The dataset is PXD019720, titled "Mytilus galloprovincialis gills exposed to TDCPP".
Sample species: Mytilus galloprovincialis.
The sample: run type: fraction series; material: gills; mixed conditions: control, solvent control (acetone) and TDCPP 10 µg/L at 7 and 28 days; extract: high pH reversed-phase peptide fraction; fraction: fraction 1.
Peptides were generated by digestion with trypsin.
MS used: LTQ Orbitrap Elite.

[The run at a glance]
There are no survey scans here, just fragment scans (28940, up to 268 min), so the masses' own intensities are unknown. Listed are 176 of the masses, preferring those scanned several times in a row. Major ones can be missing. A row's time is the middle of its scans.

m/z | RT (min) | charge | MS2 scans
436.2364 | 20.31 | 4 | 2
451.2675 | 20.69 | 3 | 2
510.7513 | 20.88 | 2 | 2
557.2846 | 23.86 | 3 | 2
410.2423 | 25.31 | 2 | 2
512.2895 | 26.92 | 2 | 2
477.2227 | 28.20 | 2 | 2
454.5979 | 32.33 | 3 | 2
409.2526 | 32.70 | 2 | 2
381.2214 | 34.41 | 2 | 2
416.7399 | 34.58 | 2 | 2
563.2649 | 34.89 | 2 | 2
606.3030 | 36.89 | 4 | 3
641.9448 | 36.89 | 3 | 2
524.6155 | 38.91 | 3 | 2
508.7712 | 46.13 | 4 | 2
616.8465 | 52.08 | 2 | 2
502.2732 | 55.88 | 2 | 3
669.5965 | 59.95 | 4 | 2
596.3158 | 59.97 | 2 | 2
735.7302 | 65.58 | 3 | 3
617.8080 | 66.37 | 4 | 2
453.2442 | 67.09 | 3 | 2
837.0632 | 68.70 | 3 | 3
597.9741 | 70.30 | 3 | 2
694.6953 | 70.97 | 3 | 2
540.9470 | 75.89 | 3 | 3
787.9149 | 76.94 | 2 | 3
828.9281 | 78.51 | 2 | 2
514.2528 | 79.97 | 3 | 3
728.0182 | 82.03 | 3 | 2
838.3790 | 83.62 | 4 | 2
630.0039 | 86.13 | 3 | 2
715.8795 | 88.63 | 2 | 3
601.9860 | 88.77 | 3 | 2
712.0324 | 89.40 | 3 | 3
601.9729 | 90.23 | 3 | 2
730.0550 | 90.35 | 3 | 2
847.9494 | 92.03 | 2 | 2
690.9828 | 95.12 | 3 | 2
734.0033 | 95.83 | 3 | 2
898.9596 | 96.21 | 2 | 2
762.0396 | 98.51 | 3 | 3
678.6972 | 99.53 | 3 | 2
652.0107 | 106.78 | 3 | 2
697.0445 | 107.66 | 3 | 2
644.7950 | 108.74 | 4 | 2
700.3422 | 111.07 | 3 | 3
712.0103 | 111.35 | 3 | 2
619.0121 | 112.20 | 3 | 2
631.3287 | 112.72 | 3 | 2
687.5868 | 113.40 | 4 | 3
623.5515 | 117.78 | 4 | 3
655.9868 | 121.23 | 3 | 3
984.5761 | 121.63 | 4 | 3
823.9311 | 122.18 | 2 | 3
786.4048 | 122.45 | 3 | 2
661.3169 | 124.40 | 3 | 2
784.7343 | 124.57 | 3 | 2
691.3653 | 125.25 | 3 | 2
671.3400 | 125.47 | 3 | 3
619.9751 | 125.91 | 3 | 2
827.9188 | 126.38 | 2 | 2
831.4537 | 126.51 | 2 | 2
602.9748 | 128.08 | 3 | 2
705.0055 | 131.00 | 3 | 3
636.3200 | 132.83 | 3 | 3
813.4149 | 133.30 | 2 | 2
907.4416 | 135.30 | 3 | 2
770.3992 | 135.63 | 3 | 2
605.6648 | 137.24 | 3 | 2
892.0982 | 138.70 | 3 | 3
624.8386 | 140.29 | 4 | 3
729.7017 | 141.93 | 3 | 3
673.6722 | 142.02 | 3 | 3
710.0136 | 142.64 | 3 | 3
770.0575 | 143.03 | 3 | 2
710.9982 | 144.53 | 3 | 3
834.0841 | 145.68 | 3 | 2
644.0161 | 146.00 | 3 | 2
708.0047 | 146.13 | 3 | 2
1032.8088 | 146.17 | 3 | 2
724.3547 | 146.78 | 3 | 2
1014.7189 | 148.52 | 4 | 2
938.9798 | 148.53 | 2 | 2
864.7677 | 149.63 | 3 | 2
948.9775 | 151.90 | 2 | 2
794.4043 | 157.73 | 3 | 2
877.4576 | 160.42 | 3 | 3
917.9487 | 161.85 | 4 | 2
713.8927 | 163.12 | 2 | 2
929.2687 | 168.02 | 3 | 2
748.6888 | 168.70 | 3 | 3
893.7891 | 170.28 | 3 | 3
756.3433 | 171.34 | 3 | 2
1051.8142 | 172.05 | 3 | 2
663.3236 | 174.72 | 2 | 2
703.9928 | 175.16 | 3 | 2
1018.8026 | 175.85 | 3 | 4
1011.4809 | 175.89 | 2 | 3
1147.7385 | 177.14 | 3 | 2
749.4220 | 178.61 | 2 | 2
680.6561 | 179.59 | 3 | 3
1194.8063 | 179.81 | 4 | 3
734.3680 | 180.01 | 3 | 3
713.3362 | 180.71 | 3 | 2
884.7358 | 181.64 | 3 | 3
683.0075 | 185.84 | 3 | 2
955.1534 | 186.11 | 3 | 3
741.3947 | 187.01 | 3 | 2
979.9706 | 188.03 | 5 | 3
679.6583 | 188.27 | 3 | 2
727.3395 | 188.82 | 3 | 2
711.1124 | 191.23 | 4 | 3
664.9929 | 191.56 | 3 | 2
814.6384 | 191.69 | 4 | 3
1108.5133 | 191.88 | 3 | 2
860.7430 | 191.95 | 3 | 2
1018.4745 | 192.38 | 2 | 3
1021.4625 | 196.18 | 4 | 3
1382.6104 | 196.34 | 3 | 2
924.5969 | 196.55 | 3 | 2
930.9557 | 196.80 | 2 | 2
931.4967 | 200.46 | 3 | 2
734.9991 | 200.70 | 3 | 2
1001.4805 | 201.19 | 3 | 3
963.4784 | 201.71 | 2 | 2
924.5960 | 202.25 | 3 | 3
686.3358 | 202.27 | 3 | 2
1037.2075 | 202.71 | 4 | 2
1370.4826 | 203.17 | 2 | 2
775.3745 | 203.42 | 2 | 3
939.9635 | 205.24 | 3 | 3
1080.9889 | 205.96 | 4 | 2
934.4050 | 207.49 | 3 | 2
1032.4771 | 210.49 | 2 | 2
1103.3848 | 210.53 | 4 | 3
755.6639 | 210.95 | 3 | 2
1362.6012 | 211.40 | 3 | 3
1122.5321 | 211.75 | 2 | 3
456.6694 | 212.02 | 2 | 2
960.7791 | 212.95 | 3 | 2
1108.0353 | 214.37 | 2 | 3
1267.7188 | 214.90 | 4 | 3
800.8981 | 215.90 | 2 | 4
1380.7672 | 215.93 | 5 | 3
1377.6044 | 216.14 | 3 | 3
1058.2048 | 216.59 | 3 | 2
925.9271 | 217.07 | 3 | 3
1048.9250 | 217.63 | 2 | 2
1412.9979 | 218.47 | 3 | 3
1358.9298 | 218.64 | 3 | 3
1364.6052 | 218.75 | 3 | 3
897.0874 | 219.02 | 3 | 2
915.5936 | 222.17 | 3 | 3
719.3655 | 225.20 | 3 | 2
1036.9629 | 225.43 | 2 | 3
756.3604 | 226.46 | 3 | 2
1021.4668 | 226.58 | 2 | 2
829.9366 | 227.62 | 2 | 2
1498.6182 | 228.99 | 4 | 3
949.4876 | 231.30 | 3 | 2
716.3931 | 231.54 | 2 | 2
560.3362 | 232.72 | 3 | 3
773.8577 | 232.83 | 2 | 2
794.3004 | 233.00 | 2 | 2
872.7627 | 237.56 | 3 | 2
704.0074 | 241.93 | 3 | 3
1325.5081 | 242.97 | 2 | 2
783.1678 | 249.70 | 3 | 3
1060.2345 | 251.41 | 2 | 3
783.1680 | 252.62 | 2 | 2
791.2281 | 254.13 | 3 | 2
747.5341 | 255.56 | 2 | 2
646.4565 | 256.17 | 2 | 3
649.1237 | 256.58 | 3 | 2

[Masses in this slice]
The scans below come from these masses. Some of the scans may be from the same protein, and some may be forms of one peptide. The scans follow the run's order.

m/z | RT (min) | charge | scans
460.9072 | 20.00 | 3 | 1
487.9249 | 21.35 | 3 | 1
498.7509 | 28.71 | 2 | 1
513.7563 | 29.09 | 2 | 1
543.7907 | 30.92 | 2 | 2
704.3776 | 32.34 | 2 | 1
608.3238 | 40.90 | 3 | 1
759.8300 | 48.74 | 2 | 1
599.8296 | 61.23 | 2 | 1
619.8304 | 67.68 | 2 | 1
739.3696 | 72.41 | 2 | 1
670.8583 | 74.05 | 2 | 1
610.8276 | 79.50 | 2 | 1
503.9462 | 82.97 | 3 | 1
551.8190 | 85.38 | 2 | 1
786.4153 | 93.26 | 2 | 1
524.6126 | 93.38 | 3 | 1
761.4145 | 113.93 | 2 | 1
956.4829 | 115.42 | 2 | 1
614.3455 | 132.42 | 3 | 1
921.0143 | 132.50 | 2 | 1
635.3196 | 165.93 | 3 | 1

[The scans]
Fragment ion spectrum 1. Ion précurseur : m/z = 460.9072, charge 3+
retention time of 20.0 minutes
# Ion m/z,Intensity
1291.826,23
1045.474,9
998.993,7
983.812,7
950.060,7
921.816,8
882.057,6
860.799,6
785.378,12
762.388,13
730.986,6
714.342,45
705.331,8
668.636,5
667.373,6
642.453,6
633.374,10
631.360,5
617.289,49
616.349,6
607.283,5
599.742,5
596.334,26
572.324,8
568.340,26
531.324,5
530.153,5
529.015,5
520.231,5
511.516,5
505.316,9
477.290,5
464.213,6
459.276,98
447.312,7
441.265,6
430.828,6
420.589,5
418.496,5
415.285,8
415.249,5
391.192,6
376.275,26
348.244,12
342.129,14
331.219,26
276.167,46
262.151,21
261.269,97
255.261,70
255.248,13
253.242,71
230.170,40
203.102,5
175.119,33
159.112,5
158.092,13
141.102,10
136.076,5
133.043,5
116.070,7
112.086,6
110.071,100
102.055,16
Fragment matches:
102.06,immonium E
110.07,immonium H
112.09,immonium R-NH3
158.09,y_1-NH3
175.12,y_1
230.17,cleaved tag
276.17,y_2
331.22,b_1
342.13,PED internal
391.19,y_3
441.27,b_2-H2O
459.28,b_2
520.23,y_4
568.34,a_3
596.33,b_3
617.29,y_5
667.37,b_4
714.34,y_6
785.38,y_7
First choice: (tmt)-TQHAPPEDTR 99%

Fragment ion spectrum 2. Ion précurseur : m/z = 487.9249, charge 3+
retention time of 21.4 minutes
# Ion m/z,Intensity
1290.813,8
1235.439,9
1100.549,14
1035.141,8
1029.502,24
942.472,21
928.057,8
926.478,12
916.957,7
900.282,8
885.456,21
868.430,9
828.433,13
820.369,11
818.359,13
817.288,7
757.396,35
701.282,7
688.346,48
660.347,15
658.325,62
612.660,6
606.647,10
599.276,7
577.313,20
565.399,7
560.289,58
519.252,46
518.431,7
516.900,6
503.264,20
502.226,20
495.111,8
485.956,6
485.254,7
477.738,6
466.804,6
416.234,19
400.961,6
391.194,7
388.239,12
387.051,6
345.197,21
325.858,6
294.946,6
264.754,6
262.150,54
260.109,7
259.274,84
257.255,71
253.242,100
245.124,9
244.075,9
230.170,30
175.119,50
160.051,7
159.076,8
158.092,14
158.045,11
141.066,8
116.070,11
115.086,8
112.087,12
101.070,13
Fragment matches:
101.07,immonium Q
112.09,immonium R-NH3
141.07,AS-H2O internal
158.09,y_1-NH3
159.08,AS internal
175.12,y_1
230.17,cleaved tag
245.12,y_2-NH3
262.15,y_2
345.20,b_1
388.24,a_2
391.19,y_3
416.23,b_2
485.25,b_3-H2O
502.23,y_4-NH3
503.26,b_3
519.25,y_4
560.29,b_4
658.33,y_5-NH3
660.35,a_5
688.35,b_5
757.40,y_6-NH3
885.46,y_7-NH3
942.47,y_8-NH3
1029.50,y_9-NH3
1100.55,y_10-NH3
First choice: (tmt)-DASGQVRQESR 99%

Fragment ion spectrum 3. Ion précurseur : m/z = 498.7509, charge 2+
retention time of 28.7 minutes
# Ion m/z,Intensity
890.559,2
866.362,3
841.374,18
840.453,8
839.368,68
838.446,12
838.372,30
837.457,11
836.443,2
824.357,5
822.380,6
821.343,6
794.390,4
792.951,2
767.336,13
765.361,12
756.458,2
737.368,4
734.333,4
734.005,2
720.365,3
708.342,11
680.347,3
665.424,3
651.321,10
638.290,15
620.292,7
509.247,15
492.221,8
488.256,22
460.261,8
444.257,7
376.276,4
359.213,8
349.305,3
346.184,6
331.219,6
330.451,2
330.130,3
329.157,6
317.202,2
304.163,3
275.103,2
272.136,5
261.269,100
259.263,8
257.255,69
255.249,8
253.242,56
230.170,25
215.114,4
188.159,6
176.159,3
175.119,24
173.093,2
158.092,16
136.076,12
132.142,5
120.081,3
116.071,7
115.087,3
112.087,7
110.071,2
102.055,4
Fragment matches:
102.06,immonium E
112.09,immonium R-NH3
136.08,immonium Y
158.09,y_1-NH3
175.12,y_1
215.11,y_2-NH3
230.17,cleaved tag
272.14,y_3-NH3
329.16,y_4-NH3
331.22,a_1
346.18,y_4
359.21,b_1
460.26,a_2
488.26,b_2
492.22,y_5-NH3
509.25,y_5
638.29,y_6
651.32,b_3
680.35,a_4
708.34,b_4
737.37,a_5
765.36,b_5
794.39,a_6
822.38,b_6
First choice: (tmt)-EEYGGGR 99%

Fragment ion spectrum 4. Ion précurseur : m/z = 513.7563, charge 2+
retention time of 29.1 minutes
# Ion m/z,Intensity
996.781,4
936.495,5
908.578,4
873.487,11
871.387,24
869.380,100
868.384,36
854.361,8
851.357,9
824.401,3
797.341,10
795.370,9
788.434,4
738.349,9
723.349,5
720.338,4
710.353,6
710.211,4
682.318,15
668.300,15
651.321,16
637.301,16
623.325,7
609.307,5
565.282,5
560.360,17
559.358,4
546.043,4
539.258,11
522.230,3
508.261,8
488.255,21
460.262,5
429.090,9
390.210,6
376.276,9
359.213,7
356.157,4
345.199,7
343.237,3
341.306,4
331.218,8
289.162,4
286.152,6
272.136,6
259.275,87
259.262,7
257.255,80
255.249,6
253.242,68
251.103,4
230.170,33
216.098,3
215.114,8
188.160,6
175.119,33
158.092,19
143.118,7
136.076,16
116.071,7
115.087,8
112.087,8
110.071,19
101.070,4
Fragment matches:
112.09,immonium R-NH3
136.08,immonium Y
158.09,y_1-NH3
175.12,y_1
215.11,y_2-NH3
230.17,cleaved tag
272.14,y_3-NH3
289.16,y_3
331.22,a_1
359.21,b_1
460.26,a_2
488.26,b_2
522.23,y_5-NH3
539.26,y_5
623.33,a_3
651.32,b_3
668.30,y_6
710.35,a_4
720.34,b_4-H2O
738.35,b_4
795.37,b_5
First choice: (tmt)-EEYSGGR 99%

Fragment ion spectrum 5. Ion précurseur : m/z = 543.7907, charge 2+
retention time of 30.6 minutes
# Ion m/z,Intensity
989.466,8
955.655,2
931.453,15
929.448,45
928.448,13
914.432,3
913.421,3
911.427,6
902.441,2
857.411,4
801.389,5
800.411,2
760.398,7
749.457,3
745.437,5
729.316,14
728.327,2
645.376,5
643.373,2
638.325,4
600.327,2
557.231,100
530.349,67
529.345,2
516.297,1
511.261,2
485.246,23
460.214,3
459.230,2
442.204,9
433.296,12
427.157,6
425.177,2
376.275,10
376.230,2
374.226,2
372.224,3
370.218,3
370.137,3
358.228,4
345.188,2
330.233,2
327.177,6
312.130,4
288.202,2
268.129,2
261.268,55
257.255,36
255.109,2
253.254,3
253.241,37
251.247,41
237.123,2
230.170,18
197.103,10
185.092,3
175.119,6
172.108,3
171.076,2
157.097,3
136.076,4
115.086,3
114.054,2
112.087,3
Fragment matches:
112.09,immonium R-NH3
114.05,b_1
171.08,b_2
230.17,cleaved tag
327.18,b_3
376.28,y_1
425.18,b_4-NH3
433.30,y_2
442.20,b_4
530.35,y_3
557.23,b_5
645.38,y_4
760.40,y_5
First choice: (ac)-AGRDDPGK(tmt) 99%

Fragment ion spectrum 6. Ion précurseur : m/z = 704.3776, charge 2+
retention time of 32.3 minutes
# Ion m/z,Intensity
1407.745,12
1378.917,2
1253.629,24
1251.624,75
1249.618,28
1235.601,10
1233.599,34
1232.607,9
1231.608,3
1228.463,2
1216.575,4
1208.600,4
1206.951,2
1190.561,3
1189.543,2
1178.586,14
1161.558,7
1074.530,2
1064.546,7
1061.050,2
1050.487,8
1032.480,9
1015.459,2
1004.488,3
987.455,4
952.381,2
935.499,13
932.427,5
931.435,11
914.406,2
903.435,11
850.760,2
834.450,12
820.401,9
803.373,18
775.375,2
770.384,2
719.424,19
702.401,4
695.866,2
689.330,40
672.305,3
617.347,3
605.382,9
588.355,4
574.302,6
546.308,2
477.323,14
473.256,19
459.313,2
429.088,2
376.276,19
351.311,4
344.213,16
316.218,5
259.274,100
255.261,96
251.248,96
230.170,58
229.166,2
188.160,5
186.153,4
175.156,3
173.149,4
Fragment matches:
230.17,cleaved tag
316.22,a_1
344.21,b_1
376.28,y_1
459.31,y_2-H2O
473.26,b_2
477.32,y_2
546.31,a_3
574.30,b_3
588.36,y_3-NH3
605.38,y_3
672.31,b_4-NH3
689.33,b_4
695.87,precursor-NH3++
702.40,y_4-NH3
719.42,y_4
775.38,a_5
803.37,b_5
834.45,y_5
903.44,a_6
914.41,b_6-NH3
931.44,b_6
935.50,y_6
1004.49,a_7
1015.46,b_7-NH3
1032.48,b_7
1064.55,y_7
1407.75,precursor
First choice: (tmt)-NETDNQTK(tmt) 99%

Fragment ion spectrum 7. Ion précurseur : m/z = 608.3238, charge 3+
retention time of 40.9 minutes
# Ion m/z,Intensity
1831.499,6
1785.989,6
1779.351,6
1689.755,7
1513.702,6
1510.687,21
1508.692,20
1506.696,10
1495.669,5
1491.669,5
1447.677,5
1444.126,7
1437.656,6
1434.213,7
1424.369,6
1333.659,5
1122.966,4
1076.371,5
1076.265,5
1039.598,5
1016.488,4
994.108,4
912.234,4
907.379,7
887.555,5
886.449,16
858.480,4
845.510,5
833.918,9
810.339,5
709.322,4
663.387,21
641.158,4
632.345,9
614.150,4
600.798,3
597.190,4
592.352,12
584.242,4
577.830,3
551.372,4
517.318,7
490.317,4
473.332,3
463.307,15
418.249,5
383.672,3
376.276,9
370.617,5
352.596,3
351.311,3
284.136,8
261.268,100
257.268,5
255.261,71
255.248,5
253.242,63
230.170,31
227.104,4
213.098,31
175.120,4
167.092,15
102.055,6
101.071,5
Fragment matches:
101.07,immonium Q
102.06,immonium E
230.17,cleaved tag
376.28,y_1
418.25,b_2
463.31,y_2
517.32,b_3
592.35,y_3
632.35,b_4
663.39,y_4
886.45,b_6-NH3
1447.68,b_11
First choice: (tmt)-STVDRDEQAESK(tmt) 90%

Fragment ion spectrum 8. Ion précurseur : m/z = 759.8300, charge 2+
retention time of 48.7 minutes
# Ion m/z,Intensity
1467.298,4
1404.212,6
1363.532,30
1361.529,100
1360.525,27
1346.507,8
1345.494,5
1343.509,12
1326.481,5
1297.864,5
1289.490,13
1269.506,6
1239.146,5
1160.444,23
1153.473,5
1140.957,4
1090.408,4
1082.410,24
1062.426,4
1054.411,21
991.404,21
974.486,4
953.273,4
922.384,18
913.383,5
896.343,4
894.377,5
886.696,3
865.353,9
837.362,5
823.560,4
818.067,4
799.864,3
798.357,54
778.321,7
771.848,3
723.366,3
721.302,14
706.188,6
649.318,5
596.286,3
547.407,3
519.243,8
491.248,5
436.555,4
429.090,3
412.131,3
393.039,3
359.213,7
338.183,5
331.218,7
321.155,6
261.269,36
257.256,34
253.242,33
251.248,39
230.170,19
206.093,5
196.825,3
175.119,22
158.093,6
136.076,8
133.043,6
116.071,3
Fragment matches:
133.04,immonium C(cam)
136.08,immonium Y
158.09,y_1-NH3
175.12,y_1
230.17,cleaved tag
321.16,y_2-NH3
331.22,a_1
338.18,y_2
359.21,b_1
491.25,a_2
519.24,b_2
721.30,b_4
778.32,b_5
798.36,y_7
837.36,a_6
865.35,b_6
894.38,a_7
913.38,y_8
922.38,b_7
1054.41,a_8
1082.41,b_8
1160.44,y_10
First choice: (tmt)-EC(cam)SDGSGC(cam)VYR 99%

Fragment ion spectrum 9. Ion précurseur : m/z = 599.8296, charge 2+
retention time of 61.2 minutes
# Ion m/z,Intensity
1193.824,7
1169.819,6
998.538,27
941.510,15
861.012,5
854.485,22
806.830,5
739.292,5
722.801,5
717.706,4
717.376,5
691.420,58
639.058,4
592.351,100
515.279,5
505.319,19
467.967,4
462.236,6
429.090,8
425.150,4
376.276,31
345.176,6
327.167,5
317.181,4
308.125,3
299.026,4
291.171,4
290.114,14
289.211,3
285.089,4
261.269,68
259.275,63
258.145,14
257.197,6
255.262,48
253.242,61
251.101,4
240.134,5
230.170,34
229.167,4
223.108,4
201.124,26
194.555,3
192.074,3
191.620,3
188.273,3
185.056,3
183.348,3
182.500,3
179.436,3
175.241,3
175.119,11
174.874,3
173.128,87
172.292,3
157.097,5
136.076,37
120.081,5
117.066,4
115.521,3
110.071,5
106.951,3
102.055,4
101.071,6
Fragment matches:
102.06,immonium E
136.08,immonium Y
157.10,VG internal
173.13,a_2
201.12,b_2
223.11,SY-CO internal
230.17,cleaved tag
240.13,b_3-H2O
251.10,SY internal
258.15,b_3
290.11,GSY-H2O internal
308.13,GSY internal
317.18,a_4
327.17,b_4-H2O
345.18,b_4
376.28,y_1
505.32,y_2
592.35,y_3
691.42,y_4
854.49,y_5
941.51,y_6
998.54,y_7
First choice: TVGSYVSEK(tmt) 99%

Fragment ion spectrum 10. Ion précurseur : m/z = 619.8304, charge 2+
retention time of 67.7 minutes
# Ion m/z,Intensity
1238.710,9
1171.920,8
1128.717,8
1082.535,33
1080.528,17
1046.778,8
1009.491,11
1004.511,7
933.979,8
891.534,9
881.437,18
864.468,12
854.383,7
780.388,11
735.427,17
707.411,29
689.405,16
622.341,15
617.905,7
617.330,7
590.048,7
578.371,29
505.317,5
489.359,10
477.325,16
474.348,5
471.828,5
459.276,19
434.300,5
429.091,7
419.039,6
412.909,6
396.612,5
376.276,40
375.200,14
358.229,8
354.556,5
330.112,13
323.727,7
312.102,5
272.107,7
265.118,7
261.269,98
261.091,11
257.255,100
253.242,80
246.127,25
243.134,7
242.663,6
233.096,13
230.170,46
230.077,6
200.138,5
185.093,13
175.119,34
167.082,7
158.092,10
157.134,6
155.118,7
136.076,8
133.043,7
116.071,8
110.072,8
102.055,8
Fragment matches:
102.06,immonium E
136.08,immonium Y
158.09,y_1-NH3
175.12,y_1
230.17,cleaved tag
358.23,b_1
375.20,y_3
459.28,b_2
617.33,y_5
622.34,b_3
735.43,b_4
780.39,y_6
864.47,b_5
881.44,y_7
First choice: (tmt)-QTYLEAER 98%

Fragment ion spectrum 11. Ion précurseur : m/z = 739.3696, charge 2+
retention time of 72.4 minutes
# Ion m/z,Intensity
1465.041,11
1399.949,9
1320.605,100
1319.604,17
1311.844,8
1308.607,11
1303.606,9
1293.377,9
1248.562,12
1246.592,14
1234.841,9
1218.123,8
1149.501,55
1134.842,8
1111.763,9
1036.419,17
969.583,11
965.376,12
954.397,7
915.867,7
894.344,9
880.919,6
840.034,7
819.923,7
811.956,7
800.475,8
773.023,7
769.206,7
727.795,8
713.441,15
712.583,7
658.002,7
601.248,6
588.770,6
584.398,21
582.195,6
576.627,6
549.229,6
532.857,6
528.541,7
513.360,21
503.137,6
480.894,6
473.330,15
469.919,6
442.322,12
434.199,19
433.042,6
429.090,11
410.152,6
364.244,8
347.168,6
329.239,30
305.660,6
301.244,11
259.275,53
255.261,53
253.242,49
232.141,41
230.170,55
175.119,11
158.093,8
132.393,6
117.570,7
Fragment matches:
158.09,y_1-NH3
175.12,y_1
230.17,cleaved tag
232.14,y_2
301.24,a_1
329.24,b_1
347.17,y_3
434.20,y_4
442.32,b_2
513.36,b_3
549.23,y_5
584.40,b_4
713.44,b_5
800.48,b_6
894.34,y_8
965.38,y_9
1036.42,y_10
1149.50,y_11
1246.59,b_10
First choice: (tmt)-VLAAESEDSDGR 99%

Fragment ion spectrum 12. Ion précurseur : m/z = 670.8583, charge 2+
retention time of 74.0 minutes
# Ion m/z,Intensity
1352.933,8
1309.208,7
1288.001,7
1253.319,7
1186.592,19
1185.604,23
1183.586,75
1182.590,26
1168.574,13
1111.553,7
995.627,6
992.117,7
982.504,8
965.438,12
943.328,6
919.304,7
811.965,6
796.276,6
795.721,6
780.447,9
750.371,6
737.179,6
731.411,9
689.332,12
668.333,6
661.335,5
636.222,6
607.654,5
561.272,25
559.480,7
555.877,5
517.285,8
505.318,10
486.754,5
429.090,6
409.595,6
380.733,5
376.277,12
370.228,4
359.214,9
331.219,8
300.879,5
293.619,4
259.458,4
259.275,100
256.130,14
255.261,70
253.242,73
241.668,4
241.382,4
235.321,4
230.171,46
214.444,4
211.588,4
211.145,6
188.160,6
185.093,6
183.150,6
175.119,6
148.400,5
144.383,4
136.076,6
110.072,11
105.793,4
Fragment matches:
230.17,cleaved tag
331.22,a_1
359.21,b_1
376.28,y_1
505.32,y_2
561.27,b_3
661.34,a_4
689.33,b_4
780.45,y_4
965.44,b_6
982.50,y_6
First choice: (tmt)-ESDQFEK(tmt) 45%

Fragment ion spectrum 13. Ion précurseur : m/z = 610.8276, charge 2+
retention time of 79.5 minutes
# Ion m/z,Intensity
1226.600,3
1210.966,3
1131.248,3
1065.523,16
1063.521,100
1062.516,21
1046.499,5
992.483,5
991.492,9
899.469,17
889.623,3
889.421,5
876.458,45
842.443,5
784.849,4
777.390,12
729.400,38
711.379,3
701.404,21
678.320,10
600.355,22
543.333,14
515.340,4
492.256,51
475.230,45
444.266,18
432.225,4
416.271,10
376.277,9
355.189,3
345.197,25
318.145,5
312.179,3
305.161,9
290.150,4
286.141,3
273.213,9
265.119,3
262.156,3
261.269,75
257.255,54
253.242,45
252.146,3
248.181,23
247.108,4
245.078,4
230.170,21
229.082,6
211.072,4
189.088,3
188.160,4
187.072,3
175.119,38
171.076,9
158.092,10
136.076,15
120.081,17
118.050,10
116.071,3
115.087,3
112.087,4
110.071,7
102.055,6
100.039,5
Fragment matches:
102.06,immonium E
112.09,immonium R-NH3
120.08,immonium F
158.09,y_1-NH3
171.08,P(ox)G internal
175.12,y_1
187.07,GE internal
230.17,cleaved tag
286.14,VGE internal
305.16,y_2-NH3
318.15,P(ox)GF internal
345.20,b_1
416.27,a_2
444.27,b_2
475.23,y_4-NH3
492.26,y_4
515.34,a_3
543.33,b_3
600.36,b_4
678.32,y_6
701.40,a_5
729.40,b_5
777.39,y_7
842.44,b_6
876.46,y_8
899.47,b_7
First choice: (tmt)-DVVGEP(ox)GFR 90%

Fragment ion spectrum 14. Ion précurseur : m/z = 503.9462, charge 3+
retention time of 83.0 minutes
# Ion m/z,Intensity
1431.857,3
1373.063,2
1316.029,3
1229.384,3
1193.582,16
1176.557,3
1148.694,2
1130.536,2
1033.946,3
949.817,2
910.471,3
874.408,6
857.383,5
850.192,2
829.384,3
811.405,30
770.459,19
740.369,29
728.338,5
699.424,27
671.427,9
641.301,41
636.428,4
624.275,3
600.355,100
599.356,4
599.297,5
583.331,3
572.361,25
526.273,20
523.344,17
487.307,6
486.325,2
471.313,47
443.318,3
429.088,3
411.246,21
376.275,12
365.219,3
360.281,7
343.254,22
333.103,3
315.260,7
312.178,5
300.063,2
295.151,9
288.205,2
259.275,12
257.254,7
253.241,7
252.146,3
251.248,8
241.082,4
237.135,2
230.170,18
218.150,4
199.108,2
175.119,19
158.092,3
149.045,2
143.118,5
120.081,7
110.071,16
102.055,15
Fragment matches:
102.06,immonium E
110.07,immonium H
158.09,y_1-NH3
175.12,y_1
230.17,cleaved tag
237.14,VH internal
295.15,y_2-NH3
312.18,y_2
315.26,a_1
343.25,b_1
411.25,y_3
443.32,a_2
471.31,b_2
526.27,y_4
572.36,a_3
583.33,b_3-NH3
600.36,b_3
624.28,y_5-NH3
641.30,y_5
671.43,a_4
699.42,b_4
740.37,y_6
770.46,b_5
811.41,y_7
910.47,y_8
First choice: (tmt)-IQEVAVDDVHR 99%

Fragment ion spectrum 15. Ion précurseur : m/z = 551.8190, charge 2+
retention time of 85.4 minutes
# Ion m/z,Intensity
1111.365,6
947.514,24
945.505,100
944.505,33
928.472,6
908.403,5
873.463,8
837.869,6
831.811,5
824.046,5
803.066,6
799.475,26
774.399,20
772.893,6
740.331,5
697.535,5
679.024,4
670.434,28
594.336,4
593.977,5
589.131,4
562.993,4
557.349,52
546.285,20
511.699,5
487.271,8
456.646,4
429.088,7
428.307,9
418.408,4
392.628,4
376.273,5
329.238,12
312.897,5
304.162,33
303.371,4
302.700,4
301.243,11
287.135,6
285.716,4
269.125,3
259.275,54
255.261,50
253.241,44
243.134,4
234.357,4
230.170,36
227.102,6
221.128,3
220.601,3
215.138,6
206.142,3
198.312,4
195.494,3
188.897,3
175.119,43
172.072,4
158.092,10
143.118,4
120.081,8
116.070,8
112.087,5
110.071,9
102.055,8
Fragment matches:
102.06,immonium E
112.09,immonium R-NH3
158.09,y_1-NH3
175.12,y_1
230.17,cleaved tag
287.14,y_2-NH3
301.24,a_1
304.16,y_2
329.24,b_1
428.31,b_2
546.29,y_4
557.35,b_3
670.43,b_4
774.40,y_6
799.48,b_5
First choice: (tmt)-VVELEER 99%

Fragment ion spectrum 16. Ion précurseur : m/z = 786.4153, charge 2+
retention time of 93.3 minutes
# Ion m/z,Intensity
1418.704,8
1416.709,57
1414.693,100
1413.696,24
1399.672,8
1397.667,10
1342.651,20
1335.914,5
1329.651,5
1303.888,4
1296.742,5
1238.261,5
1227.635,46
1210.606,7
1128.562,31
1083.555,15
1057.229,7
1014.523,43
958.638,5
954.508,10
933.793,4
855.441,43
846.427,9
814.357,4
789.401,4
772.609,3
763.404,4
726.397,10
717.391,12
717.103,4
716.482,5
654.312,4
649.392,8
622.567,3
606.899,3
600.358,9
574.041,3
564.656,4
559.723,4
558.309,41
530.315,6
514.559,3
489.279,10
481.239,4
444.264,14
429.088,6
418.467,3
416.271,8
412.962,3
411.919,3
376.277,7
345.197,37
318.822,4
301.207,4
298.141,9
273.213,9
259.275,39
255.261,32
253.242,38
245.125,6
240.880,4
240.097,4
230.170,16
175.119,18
Fragment matches:
175.12,y_1
230.17,cleaved tag
245.13,y_2-NH3
298.14,PAE internal
345.20,b_1
416.27,a_2
444.26,b_2
489.28,y_4
530.32,a_3
558.31,b_3
654.31,PAEVEQ internal
717.39,y_6
726.40,b_5
846.43,y_7
855.44,b_6
954.51,b_7
1014.52,y_9
1083.56,b_8
1128.56,y_10
1210.61,y_11-NH3
1227.64,y_11
First choice: (tmt)-DVNPAEVEQVSR 99%

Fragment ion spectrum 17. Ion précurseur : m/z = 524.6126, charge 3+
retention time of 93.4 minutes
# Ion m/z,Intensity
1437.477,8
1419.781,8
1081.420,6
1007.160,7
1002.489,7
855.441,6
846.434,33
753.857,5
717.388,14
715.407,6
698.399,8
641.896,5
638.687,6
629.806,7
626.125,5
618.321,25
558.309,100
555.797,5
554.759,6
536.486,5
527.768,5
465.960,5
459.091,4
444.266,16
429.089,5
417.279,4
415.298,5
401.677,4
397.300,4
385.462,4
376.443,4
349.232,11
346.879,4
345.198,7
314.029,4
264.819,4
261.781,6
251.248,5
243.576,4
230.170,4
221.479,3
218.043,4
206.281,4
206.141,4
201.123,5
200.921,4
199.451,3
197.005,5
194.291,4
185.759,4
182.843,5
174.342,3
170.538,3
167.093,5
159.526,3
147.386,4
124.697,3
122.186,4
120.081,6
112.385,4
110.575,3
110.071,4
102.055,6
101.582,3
The same neutral mass as scan 16, at another charge and at about the same time. Shared peaks include scan 16's b_1, b_2, b_3, b_6, y_6 and y_7.
Fragment matches:
102.06,immonium E
230.17,cleaved tag
345.20,b_1
444.27,b_2
558.31,b_3
618.32,y_5
717.39,y_6
846.43,y_7
855.44,b_6
First choice: (tmt)-DVNPAEVEQVSR 99%

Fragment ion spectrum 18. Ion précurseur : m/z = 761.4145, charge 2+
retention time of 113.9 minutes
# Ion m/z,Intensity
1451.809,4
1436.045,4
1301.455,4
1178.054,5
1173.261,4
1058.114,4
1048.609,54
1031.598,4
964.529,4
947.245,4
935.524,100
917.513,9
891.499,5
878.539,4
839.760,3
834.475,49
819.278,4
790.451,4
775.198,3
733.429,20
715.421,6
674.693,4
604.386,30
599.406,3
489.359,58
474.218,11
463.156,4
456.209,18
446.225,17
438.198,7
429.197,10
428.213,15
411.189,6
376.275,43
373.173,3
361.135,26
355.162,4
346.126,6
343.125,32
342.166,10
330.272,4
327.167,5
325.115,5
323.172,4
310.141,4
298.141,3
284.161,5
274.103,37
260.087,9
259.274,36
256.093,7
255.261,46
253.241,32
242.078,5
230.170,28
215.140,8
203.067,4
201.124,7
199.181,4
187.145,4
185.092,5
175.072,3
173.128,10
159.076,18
Fragment matches:
159.08,b_2
173.13,SL-CO internal
175.07,DS-CO internal
187.15,IT-CO internal
201.12,SL internal
203.07,DS internal
215.14,IT internal
230.17,cleaved tag
242.08,GDS-H2O internal
256.09,b_3-H2O
260.09,GDS internal
274.10,b_3
343.13,b_4-H2O
346.13,TED internal
361.14,b_4
373.17,GDSL internal
376.28,y_1
446.23,a_5
456.21,b_5-H2O
474.22,b_5
489.36,y_2
604.39,y_3
715.42,y_4-H2O
733.43,y_4
834.48,y_5
917.51,y_6-H2O
935.52,y_6
1048.61,y_7
First choice: TGDSLITTEDLK(tmt) 99%

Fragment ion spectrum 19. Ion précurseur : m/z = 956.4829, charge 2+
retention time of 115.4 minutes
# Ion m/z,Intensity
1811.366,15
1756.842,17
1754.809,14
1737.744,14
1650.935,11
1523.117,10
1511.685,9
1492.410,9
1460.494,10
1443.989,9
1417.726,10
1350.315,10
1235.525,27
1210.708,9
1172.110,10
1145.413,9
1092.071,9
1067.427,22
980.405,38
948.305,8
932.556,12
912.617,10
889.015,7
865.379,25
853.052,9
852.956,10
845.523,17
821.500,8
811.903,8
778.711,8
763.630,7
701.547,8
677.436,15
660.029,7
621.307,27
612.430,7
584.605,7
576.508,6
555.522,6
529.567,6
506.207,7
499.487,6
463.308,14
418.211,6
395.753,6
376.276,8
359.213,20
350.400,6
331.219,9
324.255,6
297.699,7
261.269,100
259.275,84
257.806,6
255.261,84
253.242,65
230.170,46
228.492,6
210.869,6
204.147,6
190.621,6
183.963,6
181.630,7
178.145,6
Fragment matches:
230.17,cleaved tag
331.22,a_1
359.21,b_1
376.28,y_1
463.31,y_2
621.31,b_3
677.44,y_4
845.52,y_6
865.38,b_5
932.56,y_7
980.41,b_6
1067.43,b_7
1235.53,b_9
First choice: (tmt)-EFDEDDSPATISK(tmt) 99%

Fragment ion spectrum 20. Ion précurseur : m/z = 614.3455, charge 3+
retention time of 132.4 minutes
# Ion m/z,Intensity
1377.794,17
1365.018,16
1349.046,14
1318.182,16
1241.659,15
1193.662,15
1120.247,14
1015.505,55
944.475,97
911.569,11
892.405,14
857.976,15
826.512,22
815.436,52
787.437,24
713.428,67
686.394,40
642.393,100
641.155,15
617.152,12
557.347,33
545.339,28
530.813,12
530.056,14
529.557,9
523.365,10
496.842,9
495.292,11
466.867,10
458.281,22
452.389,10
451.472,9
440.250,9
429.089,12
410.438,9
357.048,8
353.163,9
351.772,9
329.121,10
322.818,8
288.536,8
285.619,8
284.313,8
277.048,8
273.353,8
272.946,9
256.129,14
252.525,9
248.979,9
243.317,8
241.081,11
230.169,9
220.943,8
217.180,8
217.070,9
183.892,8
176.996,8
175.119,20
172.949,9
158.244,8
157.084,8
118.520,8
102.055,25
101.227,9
Fragment matches:
102.06,immonium E
175.12,y_1
230.17,cleaved tag
256.13,APS internal
458.28,b_2
545.34,y_5
557.35,b_3
642.39,y_6
686.39,b_4
713.43,y_7
787.44,a_5
815.44,b_5
826.51,y_8
944.48,b_6
1015.51,b_7
First choice: (tmt)-EVVEEEAIAPSAIVR 99%

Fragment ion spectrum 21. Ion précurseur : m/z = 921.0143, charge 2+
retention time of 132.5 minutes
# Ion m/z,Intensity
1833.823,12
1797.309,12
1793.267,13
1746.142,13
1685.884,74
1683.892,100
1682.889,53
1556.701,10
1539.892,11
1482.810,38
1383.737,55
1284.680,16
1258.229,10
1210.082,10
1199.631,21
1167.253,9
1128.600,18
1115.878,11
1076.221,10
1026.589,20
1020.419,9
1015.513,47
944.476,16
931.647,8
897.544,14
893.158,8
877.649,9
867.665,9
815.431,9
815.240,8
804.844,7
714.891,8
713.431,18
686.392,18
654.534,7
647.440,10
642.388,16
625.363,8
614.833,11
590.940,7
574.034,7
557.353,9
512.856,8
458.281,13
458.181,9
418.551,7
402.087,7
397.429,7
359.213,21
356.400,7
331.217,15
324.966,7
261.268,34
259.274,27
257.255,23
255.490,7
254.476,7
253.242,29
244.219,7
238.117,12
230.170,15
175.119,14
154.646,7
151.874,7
Same neutral mass as scan 20, at another charge and at about the same time. The peaks in common include scan 20's b_3, b_4, b_5, b_6, b_7, y_1, y_6 and y_7.
Fragment matches:
175.12,y_1
230.17,cleaved tag
331.22,a_1
359.21,b_1
458.28,b_2
557.35,b_3
625.36,y_6-NH3
642.39,y_6
686.39,b_4
713.43,y_7
815.43,b_5
897.54,y_9
944.48,b_6
1015.51,b_7
1026.59,y_10
1128.60,b_8
1199.63,b_9
1284.68,y_12
1383.74,b_11
1482.81,y_14
First choice: (tmt)-EVVEEEAIAPSAIVR 99%

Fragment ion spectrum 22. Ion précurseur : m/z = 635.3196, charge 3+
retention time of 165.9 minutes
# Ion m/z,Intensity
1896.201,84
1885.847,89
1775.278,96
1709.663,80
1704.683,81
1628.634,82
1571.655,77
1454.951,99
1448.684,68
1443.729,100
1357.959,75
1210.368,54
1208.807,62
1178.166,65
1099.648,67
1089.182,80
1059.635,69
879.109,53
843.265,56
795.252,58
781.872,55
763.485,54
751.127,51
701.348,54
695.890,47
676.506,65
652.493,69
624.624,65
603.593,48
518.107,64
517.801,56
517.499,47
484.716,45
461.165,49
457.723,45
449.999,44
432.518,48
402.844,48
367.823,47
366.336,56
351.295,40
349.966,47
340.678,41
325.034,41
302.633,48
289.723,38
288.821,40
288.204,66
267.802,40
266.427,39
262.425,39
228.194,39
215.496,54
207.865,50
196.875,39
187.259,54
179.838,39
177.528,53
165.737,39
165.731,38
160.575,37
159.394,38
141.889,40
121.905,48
Fragment matches: none made
First choice: no reliable match

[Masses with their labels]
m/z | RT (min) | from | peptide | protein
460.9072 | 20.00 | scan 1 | (tmt)-TQHAPPEDTR | Protein fantom (A0A8B6C3X4)
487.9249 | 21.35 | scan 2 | (tmt)-DASGQVRQESR | Tektin (A0A8B6CY60)
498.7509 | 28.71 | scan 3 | (tmt)-EEYGGGR | Thioredoxin domain-containing protein 5 (A0A8B6BT38)
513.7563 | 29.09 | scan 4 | (tmt)-EEYSGGR | Thioredoxin domain-containing protein 5 (A0A8B6BT38)
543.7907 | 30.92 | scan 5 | (ac)-AGRDDPGK(tmt) | RNA-binding protein Musashi (A0A8B6D2Y9)
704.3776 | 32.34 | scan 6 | (tmt)-NETDNQTK(tmt) | Tektin (A0A8B6CY60)
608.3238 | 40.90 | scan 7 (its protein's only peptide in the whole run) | (tmt)-STVDRDEQAESK(tmt) | Uncharacterized protein (A0A8B6GAL4) (rests on one peptide)
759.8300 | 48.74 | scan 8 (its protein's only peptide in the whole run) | (tmt)-EC(cam)SDGSGC(cam)VYR | Uncharacterized protein (A0A8B6EJW0) (rests on one peptide)
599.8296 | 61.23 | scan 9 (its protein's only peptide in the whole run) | TVGSYVSEK(tmt) | DUF4476 domain-containing protein (A0A8B6H7A5) (rests on one peptide)
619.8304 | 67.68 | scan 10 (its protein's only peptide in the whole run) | (tmt)-QTYLEAER | Androglobin (A0A8B6EPP0) (rests on one peptide)
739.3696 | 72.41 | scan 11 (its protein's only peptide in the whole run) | (tmt)-VLAAESEDSDGR | EF-hand domain-containing protein (A0A8B6CHJ2) (rests on one peptide)
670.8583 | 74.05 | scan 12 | (tmt)-ESDQFEK(tmt) (only a guess) | Protein fantom (A0A8B6C3X4), if the peptide is right
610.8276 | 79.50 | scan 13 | (tmt)-DVVGEP(ox)GFR | a variant or close relative of Collagen, type IV, alpha (A0A8B6CMT7)
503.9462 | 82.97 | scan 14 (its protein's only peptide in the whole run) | (tmt)-IQEVAVDDVHR | Solute carrier family 3 (Neutral and basic amino acid transporter), member 1 (A0A8B6HIA3) (rests on one peptide)
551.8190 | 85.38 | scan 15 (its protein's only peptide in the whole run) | (tmt)-VVELEER | Large subunit ribosomal protein L48 (A0A8B6BZX3) (rests on one peptide)
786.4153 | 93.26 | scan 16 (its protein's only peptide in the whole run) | (tmt)-DVNPAEVEQVSR | Dynein intermediate chain 2, axonemal (A0A8B6HJV7) (rests on one peptide)
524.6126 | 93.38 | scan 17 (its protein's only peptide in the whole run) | (tmt)-DVNPAEVEQVSR | Dynein intermediate chain 2, axonemal (A0A8B6HJV7) (rests on one peptide)
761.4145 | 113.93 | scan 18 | TGDSLITTEDLK(tmt) | EF-hand domain-containing protein (A0A3R5Q145)
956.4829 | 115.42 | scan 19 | (tmt)-EFDEDDSPATISK(tmt) | Thioredoxin domain-containing protein 5 (A0A8B6BT38)
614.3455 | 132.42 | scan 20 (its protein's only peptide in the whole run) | (tmt)-EVVEEEAIAPSAIVR | PDZ domain-containing protein (A0A8B6EFB2) (rests on one peptide)
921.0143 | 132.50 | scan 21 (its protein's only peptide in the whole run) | (tmt)-EVVEEEAIAPSAIVR | PDZ domain-containing protein (A0A8B6EFB2) (rests on one peptide)
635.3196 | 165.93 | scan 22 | unassigned | -

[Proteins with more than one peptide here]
- Scans 2 and 6: 2 peptides of Tektin (MGAL_10B039022, A0A8B6CY60). These scans cover residues 32-42 and 46-53 of its 422 residues.
- Scans 3, 4 and 19: 3 peptides of Thioredoxin domain-containing protein 5 (MGAL_10B041593, A0A8B6BT38). These scans cover residues 192-204, 365-371 and 489-495 of its 517 residues.